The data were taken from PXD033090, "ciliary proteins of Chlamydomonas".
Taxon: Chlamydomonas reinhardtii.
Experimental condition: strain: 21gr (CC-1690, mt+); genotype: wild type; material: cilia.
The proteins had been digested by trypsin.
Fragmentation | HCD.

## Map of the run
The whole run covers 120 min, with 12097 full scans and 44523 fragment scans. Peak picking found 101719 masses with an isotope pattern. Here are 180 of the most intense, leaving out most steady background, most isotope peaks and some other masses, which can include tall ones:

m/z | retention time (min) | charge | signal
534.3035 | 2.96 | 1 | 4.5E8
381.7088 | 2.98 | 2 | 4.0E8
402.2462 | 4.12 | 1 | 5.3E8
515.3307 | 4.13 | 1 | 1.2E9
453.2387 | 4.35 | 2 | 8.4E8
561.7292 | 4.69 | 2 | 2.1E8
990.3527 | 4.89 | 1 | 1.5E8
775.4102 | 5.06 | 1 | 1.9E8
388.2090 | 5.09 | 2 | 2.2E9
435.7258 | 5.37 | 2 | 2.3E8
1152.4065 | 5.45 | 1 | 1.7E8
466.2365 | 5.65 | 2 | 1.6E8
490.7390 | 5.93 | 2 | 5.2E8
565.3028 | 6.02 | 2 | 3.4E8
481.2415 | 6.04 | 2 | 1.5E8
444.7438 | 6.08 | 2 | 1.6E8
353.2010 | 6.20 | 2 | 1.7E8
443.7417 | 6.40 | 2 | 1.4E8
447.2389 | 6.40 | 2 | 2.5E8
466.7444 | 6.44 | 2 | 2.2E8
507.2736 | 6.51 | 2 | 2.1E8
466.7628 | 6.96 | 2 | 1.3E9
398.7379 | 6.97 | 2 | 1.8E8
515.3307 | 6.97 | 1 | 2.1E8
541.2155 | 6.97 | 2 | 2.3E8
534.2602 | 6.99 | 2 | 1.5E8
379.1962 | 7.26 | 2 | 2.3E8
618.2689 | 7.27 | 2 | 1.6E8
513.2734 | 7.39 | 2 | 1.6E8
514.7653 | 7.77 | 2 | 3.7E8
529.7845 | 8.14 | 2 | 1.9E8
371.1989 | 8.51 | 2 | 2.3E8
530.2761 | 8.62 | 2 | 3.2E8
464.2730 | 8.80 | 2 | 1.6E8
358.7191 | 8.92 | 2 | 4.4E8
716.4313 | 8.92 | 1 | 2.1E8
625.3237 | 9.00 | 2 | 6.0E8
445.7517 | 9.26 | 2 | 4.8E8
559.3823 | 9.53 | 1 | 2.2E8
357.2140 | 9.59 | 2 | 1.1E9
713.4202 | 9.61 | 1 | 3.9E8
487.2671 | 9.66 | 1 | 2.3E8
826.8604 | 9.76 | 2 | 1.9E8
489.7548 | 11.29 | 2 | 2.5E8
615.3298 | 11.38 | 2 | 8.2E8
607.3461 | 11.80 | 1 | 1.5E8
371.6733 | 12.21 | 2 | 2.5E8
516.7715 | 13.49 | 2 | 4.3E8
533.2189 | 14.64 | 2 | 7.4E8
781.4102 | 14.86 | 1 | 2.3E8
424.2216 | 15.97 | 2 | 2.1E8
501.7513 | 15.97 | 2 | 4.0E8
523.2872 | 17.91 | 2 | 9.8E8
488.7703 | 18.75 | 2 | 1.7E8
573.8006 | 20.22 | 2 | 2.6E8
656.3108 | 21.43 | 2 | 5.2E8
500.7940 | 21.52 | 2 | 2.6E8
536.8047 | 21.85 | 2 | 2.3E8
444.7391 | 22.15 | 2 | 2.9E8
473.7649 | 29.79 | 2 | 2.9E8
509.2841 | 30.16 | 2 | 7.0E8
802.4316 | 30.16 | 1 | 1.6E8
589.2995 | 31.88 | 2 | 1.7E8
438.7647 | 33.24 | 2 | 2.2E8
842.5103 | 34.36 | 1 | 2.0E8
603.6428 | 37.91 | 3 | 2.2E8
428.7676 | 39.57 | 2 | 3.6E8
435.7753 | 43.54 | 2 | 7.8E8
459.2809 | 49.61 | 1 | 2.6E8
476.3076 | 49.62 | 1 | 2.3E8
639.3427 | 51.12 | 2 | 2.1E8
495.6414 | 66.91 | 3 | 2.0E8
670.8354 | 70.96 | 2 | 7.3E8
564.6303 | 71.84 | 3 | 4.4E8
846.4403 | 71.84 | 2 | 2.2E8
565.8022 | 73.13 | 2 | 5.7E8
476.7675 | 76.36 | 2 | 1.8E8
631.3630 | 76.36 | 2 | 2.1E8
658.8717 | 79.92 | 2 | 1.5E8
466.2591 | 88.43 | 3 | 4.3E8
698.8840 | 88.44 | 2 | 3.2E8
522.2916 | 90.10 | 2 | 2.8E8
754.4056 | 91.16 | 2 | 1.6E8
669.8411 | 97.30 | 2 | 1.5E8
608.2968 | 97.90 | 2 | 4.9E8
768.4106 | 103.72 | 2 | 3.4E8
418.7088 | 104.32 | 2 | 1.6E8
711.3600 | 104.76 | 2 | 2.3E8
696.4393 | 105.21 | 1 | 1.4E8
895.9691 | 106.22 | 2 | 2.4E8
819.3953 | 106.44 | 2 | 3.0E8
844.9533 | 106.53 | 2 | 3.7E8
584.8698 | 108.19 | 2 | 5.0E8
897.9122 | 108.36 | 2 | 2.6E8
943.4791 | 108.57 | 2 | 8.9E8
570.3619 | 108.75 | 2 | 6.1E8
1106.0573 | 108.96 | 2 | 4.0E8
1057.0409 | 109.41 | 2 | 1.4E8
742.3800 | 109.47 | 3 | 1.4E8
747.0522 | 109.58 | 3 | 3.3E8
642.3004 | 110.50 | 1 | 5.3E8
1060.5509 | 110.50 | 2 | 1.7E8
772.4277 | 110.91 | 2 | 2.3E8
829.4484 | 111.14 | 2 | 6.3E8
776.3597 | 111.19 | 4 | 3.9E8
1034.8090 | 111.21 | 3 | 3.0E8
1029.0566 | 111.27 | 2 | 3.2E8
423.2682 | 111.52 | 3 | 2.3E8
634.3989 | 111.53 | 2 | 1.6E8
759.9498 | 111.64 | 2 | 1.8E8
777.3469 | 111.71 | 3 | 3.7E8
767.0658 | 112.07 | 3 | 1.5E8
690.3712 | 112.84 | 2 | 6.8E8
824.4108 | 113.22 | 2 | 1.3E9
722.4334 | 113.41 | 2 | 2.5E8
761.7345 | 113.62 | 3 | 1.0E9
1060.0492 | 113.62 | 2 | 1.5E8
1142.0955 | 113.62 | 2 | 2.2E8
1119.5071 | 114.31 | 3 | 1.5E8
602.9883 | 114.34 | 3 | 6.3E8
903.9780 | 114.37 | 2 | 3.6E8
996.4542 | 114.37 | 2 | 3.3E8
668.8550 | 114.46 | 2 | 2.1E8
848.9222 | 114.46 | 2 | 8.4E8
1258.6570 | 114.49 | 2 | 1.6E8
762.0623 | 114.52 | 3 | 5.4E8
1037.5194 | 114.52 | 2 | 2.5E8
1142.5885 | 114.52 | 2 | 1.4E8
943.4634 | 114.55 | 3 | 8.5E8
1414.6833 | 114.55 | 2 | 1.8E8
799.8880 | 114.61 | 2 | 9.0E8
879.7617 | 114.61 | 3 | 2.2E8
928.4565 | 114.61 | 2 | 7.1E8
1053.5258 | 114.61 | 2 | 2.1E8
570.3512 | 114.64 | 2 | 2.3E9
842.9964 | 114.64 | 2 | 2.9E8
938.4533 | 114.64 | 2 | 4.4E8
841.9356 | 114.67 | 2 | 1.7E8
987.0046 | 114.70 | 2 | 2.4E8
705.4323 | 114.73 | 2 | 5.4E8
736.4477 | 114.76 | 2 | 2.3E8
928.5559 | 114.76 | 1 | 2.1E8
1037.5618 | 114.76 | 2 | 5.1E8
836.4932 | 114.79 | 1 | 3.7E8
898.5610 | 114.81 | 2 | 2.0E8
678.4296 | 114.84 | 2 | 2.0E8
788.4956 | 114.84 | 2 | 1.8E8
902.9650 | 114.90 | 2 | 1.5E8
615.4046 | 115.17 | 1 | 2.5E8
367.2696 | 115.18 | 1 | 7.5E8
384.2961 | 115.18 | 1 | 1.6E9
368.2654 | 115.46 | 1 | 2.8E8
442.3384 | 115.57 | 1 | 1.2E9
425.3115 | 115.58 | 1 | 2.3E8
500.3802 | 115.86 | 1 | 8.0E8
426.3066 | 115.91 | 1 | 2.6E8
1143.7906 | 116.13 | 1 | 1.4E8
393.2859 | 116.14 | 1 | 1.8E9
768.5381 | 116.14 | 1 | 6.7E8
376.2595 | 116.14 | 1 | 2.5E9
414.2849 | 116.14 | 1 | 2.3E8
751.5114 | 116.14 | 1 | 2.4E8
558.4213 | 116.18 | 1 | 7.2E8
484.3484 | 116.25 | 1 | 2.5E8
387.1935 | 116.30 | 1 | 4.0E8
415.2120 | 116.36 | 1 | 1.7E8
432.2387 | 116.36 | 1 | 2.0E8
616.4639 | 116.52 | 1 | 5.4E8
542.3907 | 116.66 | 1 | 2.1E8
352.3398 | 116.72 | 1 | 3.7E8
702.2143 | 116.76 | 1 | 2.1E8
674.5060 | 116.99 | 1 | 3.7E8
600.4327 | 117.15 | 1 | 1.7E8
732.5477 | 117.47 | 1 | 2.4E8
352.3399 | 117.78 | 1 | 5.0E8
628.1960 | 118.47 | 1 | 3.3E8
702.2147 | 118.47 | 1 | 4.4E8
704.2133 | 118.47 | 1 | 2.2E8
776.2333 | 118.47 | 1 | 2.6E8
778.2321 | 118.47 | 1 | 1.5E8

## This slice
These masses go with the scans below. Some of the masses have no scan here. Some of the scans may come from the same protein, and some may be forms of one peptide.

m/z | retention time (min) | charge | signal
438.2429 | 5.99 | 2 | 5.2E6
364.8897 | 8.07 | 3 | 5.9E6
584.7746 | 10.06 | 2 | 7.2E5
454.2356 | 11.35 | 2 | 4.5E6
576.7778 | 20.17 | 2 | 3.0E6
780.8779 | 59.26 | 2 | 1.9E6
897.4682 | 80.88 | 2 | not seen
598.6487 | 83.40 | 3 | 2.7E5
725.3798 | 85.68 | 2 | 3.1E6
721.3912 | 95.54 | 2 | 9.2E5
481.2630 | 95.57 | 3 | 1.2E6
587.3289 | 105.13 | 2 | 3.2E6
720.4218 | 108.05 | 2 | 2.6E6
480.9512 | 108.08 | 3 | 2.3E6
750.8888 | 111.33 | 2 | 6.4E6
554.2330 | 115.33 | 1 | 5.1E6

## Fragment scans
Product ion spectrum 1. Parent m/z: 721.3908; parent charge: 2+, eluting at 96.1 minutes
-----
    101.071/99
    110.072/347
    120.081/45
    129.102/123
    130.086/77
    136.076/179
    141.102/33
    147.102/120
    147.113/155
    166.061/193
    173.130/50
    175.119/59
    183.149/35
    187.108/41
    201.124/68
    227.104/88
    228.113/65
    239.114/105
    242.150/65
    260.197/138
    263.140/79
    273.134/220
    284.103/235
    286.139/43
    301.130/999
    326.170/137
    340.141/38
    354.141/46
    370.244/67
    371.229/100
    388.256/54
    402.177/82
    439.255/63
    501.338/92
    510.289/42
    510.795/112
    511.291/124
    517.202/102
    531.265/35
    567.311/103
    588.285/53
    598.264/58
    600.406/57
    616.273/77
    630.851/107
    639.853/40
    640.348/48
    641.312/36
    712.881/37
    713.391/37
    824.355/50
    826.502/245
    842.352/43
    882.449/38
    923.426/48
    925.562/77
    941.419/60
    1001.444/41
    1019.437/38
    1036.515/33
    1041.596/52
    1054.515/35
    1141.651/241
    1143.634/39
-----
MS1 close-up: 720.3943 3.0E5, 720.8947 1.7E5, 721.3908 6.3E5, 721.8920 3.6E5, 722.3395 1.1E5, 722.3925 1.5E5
What each peak is: imm(Q) 101.071, imm(H) 110.072, y1-H2O 129.102, y1-NH3 130.086, imm(Y) 136.076, y1 147.113, int PE 227.104, int HT 239.114, int LQ 242.150, y2 260.197, a2 273.134, b2 301.130, int VPE 326.170, int HTD 354.141, y3-H2O 370.244, y3-NH3 371.229, y3 388.256, b3 402.177, int PEVL 439.255, y4 501.338, b4 517.202, int PEVLQ 567.311, b5-H2O 598.264, y5 600.406, b5 616.273, y11-H2O++ 630.851, y11++ 639.853, precursor-NH3++ 712.881, b7-H2O 824.355, y7 826.502, b7 842.352, b8-H2O 923.426, y8 925.562, b8 941.419, b9-H2O 1036.515, b9 1054.515, y10 1141.651
ID: YHTDVPEVLQLK 99%

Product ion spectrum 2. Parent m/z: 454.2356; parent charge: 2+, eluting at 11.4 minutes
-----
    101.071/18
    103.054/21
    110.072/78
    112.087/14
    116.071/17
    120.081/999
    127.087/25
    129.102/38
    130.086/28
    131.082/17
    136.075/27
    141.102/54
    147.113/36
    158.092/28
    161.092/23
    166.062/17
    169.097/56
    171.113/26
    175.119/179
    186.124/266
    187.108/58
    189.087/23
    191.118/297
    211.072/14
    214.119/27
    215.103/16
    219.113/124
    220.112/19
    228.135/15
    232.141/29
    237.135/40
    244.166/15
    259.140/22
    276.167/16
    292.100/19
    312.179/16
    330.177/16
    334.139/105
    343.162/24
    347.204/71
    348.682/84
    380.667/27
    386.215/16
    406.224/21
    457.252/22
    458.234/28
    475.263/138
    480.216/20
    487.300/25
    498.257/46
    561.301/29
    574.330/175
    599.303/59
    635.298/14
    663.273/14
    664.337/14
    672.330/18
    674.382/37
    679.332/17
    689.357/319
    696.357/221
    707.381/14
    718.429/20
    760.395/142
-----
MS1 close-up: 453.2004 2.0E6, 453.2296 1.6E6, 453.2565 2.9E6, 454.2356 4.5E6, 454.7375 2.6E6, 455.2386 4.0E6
What each peak is: imm(Q) 101.071, imm(R-NH3) 112.087, imm(F) 120.081, y1-NH3 158.092, y1 175.119, int DV-CO 187.108, a2 191.118, int DV 215.103, b2 219.113, int VQ 228.135, y2-NH3 259.140, y2 276.167, y3-NH3 330.177, b3 334.139, int DVQ 343.162, y3 347.204, y4-H2O 457.252, y4-NH3 458.234, y4 475.263, y5 574.330, y6-NH3 672.330, y6 689.357, y7 760.395
ID: FADVQATR 99%

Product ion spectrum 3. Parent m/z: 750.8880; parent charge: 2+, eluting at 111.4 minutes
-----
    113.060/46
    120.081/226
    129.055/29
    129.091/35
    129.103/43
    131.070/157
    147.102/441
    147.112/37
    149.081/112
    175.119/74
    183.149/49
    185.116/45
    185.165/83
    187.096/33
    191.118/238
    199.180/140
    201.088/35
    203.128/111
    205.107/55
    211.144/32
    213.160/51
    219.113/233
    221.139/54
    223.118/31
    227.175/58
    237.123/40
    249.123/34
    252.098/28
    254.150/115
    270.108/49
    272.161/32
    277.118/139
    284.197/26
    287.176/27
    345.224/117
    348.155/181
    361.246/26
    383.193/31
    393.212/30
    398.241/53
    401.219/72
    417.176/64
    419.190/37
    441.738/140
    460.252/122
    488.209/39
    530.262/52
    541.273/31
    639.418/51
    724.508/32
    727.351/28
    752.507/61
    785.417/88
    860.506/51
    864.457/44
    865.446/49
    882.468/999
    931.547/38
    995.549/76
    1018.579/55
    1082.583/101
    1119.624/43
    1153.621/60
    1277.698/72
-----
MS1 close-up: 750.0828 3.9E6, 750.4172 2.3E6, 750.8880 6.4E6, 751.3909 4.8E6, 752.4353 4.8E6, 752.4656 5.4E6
What each peak is: imm(F) 120.081, y1 175.119, int LP-CO 183.149, a2 191.118, int EA 201.088, int LP 211.144, b2 219.113, int FE-CO 249.123, int ASL-H2O 254.150, int ASL 272.161, int FE 277.118, y3 345.224, b3 348.155, y7++ 393.212, b4 419.190, y8++ 441.738, y4 460.252, b5-H2O 488.209, y7 785.417, y8-H2O 864.457, y8-NH3 865.446, y8 882.468, y9 995.549, y10 1082.583, y11 1153.621
ID: AFEASLPPIDDVAR 99%

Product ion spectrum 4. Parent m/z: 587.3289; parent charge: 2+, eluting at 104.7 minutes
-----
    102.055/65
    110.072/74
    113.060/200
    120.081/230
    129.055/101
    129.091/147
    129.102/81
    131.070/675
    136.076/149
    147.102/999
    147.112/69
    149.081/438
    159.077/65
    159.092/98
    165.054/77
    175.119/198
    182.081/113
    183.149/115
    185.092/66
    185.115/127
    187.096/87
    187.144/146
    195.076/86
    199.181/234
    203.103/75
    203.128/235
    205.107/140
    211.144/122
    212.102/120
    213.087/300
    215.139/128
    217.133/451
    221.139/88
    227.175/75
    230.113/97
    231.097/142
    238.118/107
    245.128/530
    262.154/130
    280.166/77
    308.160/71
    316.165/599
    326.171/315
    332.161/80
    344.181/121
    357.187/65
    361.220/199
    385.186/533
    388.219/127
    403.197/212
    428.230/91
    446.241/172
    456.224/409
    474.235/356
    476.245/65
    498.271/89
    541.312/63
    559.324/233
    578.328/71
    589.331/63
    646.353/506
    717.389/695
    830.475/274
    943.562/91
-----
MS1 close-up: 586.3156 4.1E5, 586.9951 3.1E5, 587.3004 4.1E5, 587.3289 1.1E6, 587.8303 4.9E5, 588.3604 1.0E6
What each peak is: a1 102.055, y1 175.119, a2 203.103, b2-H2O 213.087, b2 231.097, y2-NH3 245.128, y2 262.154, b3-H2O 326.171, b3 344.181, y3 361.220, y4 476.245, precursor-H2O++ 578.328, y5 589.331, y6 646.353, y7 717.389, y8 830.475, y9 943.562
ID: ETLLAGLDVSR 99%

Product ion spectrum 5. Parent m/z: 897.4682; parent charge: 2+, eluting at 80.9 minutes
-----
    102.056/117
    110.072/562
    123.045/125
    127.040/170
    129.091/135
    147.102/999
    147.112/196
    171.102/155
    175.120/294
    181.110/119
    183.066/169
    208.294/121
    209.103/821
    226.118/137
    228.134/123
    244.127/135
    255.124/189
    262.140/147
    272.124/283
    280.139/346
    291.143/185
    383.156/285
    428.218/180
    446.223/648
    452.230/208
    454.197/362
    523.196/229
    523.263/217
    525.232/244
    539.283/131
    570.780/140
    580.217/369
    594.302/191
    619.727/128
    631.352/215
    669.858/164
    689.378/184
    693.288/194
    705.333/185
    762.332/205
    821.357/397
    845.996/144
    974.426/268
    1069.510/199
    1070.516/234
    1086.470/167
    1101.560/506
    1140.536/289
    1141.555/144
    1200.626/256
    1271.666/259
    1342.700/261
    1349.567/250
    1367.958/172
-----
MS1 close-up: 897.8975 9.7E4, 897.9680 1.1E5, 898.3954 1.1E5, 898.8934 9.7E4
What each peak is: imm(H) 110.072, y1 175.120, a2 181.110, b2 209.103, int ATA-H2O 226.118, int ATA 244.127, b3 280.139, b5 452.230, b6 523.263, b7 594.302, y6 631.352, y12 1101.560, y13 1200.626, y14 1271.666, y15 1342.700
ID: AHATAAAVAAAAADINASAR 90%

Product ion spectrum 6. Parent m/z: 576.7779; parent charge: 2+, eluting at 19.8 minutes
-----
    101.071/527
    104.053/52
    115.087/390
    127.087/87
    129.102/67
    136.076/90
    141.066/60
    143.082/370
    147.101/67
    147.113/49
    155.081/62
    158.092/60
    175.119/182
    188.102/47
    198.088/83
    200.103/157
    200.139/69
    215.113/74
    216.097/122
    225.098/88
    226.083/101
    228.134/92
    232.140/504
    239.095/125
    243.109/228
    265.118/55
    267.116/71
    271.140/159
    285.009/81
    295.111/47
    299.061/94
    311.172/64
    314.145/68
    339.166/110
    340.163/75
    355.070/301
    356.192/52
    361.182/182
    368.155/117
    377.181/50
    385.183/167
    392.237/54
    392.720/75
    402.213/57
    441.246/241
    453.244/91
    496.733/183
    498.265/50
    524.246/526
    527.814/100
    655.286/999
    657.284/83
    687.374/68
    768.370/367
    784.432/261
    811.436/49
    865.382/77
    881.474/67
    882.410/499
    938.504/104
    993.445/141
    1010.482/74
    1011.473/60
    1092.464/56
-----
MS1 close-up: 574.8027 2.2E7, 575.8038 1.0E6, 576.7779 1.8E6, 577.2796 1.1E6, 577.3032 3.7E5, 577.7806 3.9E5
What each peak is: imm(Q) 101.071, imm(M) 104.053, a2 115.087, imm(Y) 136.076, b2 143.082, y1-NH3 158.092, y1 175.119, int AQ 200.103, int NI-CO 200.139, y2-NH3 215.113, int NI 228.134, y2 232.140, int QN 243.109, int MY-CO 267.116, b3 271.140, int MY 295.111, int AQN 314.145, int QNI 356.192, y3 361.182, b4-NH3 368.155, b4 385.183, y8-H2O++ 496.733, b5 498.265, y4 524.246, y5 655.286, y6 768.370, y7-NH3 865.382, y7 882.410, y8-NH3 993.445, y8 1010.482
ID: AAQNIMYEGR 99%

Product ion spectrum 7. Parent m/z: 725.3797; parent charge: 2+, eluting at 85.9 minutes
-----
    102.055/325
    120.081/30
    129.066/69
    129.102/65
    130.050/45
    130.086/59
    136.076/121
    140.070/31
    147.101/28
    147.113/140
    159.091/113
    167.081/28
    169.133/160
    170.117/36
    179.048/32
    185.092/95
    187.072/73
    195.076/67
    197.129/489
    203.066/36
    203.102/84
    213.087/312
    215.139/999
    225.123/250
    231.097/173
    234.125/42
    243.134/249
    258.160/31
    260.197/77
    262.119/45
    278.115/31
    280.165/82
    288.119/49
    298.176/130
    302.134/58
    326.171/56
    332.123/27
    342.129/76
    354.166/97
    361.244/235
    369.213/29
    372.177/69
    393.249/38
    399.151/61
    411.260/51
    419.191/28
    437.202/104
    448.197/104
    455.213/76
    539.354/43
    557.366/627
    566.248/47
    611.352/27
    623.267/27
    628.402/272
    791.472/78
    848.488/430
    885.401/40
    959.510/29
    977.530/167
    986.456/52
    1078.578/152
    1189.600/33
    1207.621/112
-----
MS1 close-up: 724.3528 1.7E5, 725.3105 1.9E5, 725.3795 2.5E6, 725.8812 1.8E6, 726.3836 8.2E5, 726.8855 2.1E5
What each peak is: a1 102.055, y1-H2O 129.102, y1-NH3 130.086, imm(Y) 136.076, y1 147.113, int PV-CO 169.133, int EG 187.072, int PV 197.129, int ET-CO 203.102, int ET-H2O 213.087, a2 215.139, b2-H2O 225.123, int ET 231.097, b2 243.134, y2 260.197, int PVT-H2O 280.165, int TEG 288.119, int PVT 298.176, b3-H2O 354.166, y3 361.244, int APVT 369.213, b3 372.177, int PVTL 411.260, b4-H2O 455.213, y5-H2O 539.354, y5 557.366, y6 628.402, y7 791.472, y8 848.488, y9 977.530, y10 1078.578, y11-H2O 1189.600, y11 1207.621
ID: EIETEGYAPVTLK 99%

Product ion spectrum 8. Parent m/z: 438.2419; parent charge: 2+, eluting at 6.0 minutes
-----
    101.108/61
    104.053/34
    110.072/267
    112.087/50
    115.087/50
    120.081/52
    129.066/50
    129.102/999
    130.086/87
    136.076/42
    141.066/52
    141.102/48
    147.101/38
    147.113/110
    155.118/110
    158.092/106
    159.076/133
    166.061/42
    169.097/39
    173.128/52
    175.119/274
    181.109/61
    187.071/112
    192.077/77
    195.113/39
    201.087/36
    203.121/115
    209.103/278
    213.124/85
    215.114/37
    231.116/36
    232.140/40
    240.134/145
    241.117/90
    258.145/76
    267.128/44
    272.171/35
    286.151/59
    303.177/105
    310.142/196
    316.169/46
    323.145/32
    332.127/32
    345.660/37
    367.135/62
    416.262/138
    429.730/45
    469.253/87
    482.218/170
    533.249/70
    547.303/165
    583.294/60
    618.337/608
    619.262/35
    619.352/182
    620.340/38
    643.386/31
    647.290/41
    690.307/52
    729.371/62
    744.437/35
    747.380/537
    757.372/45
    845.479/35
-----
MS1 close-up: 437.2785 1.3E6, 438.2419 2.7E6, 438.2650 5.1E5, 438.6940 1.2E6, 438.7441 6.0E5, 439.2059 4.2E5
What each peak is: a1 101.108, imm(M) 104.053, imm(R-NH3) 112.087, y1-NH3 158.092, y1 175.119, y2-NH3 215.114, y2 232.140, b2-H2O 240.134, b2-NH3 241.117, b2 258.145, y3-NH3 286.151, y3 303.177, int AML 316.169, int EAM 332.127, y4 416.262, precursor-NH3++ 429.730, y5 547.303, y6 618.337, y7-H2O 729.371, y7 747.380
ID: KEAMLAGR 99%

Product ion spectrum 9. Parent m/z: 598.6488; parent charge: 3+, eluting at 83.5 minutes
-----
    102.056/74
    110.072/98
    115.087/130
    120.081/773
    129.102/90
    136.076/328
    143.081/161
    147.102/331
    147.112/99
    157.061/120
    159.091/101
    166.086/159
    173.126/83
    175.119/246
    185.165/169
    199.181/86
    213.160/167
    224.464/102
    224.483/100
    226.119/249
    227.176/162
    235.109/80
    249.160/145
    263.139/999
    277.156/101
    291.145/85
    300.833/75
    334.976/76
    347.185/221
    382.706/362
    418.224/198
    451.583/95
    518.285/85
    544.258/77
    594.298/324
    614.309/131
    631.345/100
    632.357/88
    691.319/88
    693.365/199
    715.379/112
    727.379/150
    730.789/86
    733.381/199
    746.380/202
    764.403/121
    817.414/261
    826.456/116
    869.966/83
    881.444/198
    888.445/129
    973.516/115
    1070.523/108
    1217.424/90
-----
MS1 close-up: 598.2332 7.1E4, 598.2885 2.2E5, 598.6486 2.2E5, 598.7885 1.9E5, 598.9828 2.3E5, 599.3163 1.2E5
Same neutral mass as scan 5, at another charge, but 3 min later. Shared peaks include that scan's b7, y1 and y6.
What each peak is: imm(H) 110.072, y1 175.119, b8++ 347.185, b9++ 382.706, b10++ 418.224, b7 594.298, y6 631.345, b8 693.365, y7 746.380, b9 764.403, y8 817.414, y9 888.445
ID: AHATAAAVAAAAADINASAR 90%

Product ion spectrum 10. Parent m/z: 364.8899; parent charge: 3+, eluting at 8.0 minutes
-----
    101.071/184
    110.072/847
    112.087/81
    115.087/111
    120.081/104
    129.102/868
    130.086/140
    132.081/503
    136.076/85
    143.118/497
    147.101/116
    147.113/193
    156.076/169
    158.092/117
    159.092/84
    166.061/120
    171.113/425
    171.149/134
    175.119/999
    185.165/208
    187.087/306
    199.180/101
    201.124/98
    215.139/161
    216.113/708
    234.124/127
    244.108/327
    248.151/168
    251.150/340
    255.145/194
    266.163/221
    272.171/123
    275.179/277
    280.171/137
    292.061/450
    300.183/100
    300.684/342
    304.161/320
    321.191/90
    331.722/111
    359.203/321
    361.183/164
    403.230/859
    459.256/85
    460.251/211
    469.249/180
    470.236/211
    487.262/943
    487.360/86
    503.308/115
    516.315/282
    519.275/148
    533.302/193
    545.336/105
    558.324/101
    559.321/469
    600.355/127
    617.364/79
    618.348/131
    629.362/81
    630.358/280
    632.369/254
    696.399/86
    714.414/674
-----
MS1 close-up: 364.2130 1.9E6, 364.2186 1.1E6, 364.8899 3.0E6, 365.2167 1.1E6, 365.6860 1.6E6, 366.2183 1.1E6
What each peak is: imm(H) 110.072, imm(R-NH3) 112.087, y1-NH3 158.092, y1 175.119, b2 251.150, b5-H2O++ 280.171, y5-H2O++ 300.183, y2 304.161, y3 403.230, y4 516.315, y5 617.364, y6-H2O 696.399, y6 714.414
ID: LHKPTIVER 99%

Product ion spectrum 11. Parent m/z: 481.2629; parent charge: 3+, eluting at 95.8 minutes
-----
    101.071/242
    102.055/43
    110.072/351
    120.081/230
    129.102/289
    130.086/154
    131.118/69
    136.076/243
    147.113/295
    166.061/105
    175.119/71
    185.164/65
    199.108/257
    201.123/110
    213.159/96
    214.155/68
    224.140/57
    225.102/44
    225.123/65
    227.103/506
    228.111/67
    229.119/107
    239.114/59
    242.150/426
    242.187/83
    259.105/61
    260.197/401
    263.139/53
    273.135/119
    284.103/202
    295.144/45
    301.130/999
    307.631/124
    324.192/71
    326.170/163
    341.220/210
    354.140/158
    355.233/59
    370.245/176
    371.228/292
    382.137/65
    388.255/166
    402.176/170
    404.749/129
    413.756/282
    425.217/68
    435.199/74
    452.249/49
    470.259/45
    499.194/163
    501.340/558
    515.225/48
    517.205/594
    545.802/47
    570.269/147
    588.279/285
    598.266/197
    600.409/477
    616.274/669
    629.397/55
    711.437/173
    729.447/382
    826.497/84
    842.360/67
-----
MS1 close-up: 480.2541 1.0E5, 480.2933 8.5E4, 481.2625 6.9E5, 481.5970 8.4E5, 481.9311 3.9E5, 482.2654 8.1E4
The same neutral mass as scan 1, in a different charge state and at about the same time. Shared peaks include scan 1's b5, b7, y1, y2, y3, y4, y5 and y7.
What each peak is: imm(Q) 101.071, imm(E) 102.055, imm(H) 110.072, y1-H2O 129.102, y1-NH3 130.086, imm(Y) 136.076, y1 147.113, int VL-CO 185.164, int PE-CO 199.108, int EV-CO 201.123, int VL 213.159, int LQ-CO 214.155, int PE 227.103, int EV 229.119, int HT 239.114, int LQ 242.150, y2-H2O 242.187, b4++ 259.105, y2 260.197, a2 273.135, b2 301.130, int VPE 326.170, int VLQ 341.220, int HTD 354.140, int LQL 355.233, y3-H2O 370.245, y3-NH3 371.228, y3 388.255, b3 402.176, y7-H2O++ 404.749, y7++ 413.756, int EVLQ 470.259, b4-H2O 499.194, y4 501.340, b4 517.205, a5 588.279, b5-H2O 598.266, y5 600.409, b5 616.274, y6-H2O 711.437, y6 729.447, y7 826.497, b7 842.360
ID: YHTDVPEVLQLK 99%

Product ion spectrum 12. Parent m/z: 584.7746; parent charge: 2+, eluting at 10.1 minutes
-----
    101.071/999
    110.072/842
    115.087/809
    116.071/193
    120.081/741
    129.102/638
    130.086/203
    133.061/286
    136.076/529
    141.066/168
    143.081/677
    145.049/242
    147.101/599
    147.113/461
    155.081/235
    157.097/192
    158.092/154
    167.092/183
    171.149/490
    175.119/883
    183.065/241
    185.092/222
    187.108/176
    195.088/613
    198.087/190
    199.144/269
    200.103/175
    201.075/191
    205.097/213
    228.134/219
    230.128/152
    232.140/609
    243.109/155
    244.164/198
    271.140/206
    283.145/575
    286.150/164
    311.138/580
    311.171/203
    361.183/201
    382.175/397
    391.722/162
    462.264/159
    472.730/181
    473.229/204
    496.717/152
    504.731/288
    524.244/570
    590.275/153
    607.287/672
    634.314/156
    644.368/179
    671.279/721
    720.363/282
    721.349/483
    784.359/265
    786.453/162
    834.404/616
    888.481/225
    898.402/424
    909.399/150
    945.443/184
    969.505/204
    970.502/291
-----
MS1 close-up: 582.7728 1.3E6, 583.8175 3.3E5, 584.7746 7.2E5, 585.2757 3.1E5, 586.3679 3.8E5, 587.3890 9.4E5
Against scan 6, the neutral mass is about 15.99 Da heavier. The peaks in common include scan 6's b2, b3, y1, y2, y3 and y4. Moved by the same mass: scan 6's y5 to 671.279, y6 to 784.359, y7 to 898.402.
What each peak is: imm(Q) 101.071, a2 115.087, imm(Y) 136.076, b2 143.081, y1-NH3 158.092, y1 175.119, y2 232.140, b3 271.140, y3 361.183, y8-H2O++ 504.731, y4 524.244, y5 671.279, y6-CH4SO 720.363, y6 784.359, y7-CH4SO 834.404, y7 898.402
ID: AAQNIM[+15.9949]YEGR 99%

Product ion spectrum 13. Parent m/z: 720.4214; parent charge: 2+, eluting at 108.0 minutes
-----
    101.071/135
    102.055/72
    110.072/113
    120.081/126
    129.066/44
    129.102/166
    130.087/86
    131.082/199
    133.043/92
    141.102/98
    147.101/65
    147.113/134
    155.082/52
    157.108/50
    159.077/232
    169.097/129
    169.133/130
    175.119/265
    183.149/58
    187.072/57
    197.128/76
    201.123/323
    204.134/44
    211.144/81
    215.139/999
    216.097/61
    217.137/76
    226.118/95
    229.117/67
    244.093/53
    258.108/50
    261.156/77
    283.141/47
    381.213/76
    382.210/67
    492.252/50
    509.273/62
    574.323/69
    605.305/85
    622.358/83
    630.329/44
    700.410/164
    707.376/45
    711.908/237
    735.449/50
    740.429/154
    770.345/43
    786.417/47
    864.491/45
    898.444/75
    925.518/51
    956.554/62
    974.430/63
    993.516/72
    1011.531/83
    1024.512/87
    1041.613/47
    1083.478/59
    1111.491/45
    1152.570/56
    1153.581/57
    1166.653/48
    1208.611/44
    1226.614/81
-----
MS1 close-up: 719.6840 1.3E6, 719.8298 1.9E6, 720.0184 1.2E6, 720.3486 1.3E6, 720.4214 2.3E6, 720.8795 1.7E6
What each peak is: imm(Q) 101.071, imm(E) 102.055, y1-H2O 157.108, y1 175.119, b3-NH3 382.210, y6 700.410, precursor-NH3++ 711.908, b6 740.429, b8 925.518, y9 1041.613, b10 1166.653
ID: RLELLDNALQVR 90%

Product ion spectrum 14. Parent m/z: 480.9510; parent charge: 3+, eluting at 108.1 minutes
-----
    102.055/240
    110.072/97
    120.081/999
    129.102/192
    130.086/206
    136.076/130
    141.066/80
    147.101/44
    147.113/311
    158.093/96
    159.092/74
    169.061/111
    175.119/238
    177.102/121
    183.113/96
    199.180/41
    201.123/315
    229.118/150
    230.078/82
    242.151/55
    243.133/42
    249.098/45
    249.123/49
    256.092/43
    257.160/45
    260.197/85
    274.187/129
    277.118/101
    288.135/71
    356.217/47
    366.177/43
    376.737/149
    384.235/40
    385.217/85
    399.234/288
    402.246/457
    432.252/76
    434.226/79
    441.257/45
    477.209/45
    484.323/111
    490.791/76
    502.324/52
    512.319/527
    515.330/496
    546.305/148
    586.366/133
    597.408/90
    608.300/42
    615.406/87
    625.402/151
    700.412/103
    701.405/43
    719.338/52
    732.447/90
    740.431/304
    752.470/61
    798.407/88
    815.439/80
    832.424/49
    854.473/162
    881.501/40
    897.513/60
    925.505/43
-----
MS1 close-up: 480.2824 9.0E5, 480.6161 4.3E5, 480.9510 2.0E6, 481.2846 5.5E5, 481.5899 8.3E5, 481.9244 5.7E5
What each peak is: imm(E) 102.055, y1-NH3 158.093, y1 175.119, y2-NH3 257.160, y2 274.187, int LEL 356.217, y3-H2O 384.235, y3-NH3 385.217, b3 399.234, y3 402.246, a4 484.323, b4 512.319, y4 515.330, y5 586.366, a5 597.408, b5 625.402, y6 700.412, b6 740.431, y7-NH3 798.407, y7 815.439, b7 854.473, a8 897.513, b8 925.505
ID: RLELLDNALQVR with an M+1 precursor 99%

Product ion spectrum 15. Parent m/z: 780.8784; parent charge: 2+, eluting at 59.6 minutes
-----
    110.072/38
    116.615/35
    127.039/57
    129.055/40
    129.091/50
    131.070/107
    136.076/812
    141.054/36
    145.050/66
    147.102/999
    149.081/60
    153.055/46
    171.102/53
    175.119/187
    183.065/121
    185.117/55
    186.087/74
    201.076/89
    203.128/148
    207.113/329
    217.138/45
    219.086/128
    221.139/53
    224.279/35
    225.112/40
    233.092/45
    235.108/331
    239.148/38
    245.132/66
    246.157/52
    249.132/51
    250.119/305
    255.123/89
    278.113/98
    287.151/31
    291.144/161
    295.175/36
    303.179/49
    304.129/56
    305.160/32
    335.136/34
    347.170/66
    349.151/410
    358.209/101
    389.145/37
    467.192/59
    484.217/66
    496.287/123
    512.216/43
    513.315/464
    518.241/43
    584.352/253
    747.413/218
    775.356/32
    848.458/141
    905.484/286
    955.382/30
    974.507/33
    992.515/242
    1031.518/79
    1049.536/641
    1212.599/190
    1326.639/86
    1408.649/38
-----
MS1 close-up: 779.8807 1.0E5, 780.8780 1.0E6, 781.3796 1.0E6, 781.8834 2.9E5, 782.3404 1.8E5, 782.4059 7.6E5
What each peak is: imm(Y) 136.076, y1 175.119, int AN 186.087, a2 207.113, b2 235.108, int NY-CO 250.119, int NY 278.113, y2 303.179, int NYG 335.136, b3 349.151, a4 484.217, y4-NH3 496.287, b4 512.216, y4 513.315, y5 584.352, y6 747.413, y7 848.458, y8 905.484, y9-H2O 974.507, y9 992.515, y10-H2O 1031.518, y10 1049.536, y11 1212.599, y12 1326.639
ID: YANYGSGTYAPLQR 99%

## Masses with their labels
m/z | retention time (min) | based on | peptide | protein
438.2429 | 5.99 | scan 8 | KEAMLAGR | CFAP91
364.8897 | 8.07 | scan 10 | LHKPTIVER | CFAP91
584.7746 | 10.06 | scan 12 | AAQNIM[+15.9949]YEGR | CFAP91
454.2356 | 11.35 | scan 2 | FADVQATR | CFAP91
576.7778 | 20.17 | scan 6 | AAQNIMYEGR | CFAP91
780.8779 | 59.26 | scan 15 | YANYGSGTYAPLQR | CFAP91
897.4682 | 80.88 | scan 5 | AHATAAAVAAAAADINASAR | CFAP91
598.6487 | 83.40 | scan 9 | AHATAAAVAAAAADINASAR | CFAP91
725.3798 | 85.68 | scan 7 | EIETEGYAPVTLK | CFAP91
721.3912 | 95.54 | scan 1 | YHTDVPEVLQLK | CFAP91
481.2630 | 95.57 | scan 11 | YHTDVPEVLQLK | CFAP91
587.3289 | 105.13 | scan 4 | ETLLAGLDVSR | CFAP91
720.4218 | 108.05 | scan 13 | RLELLDNALQVR | CFAP91
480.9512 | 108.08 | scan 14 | RLELLDNALQVR with an M+1 precursor | CFAP91
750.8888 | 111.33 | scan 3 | AFEASLPPIDDVAR | CFAP91
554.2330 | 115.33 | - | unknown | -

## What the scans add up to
- Scans 1, 2, 3, 4, 5, 6, 7, 8, 9, 10, 11, 12, 13, 14 and 15: 11 peptides of Cilia- and flagella-associated protein 91 (CFAP91, A8IH47). These scans cover residues 191-202, 228-241, 271-282, 298-305, 309-316, 336-358, 371-383, 557-566 and 631-661 of its 1029 residues.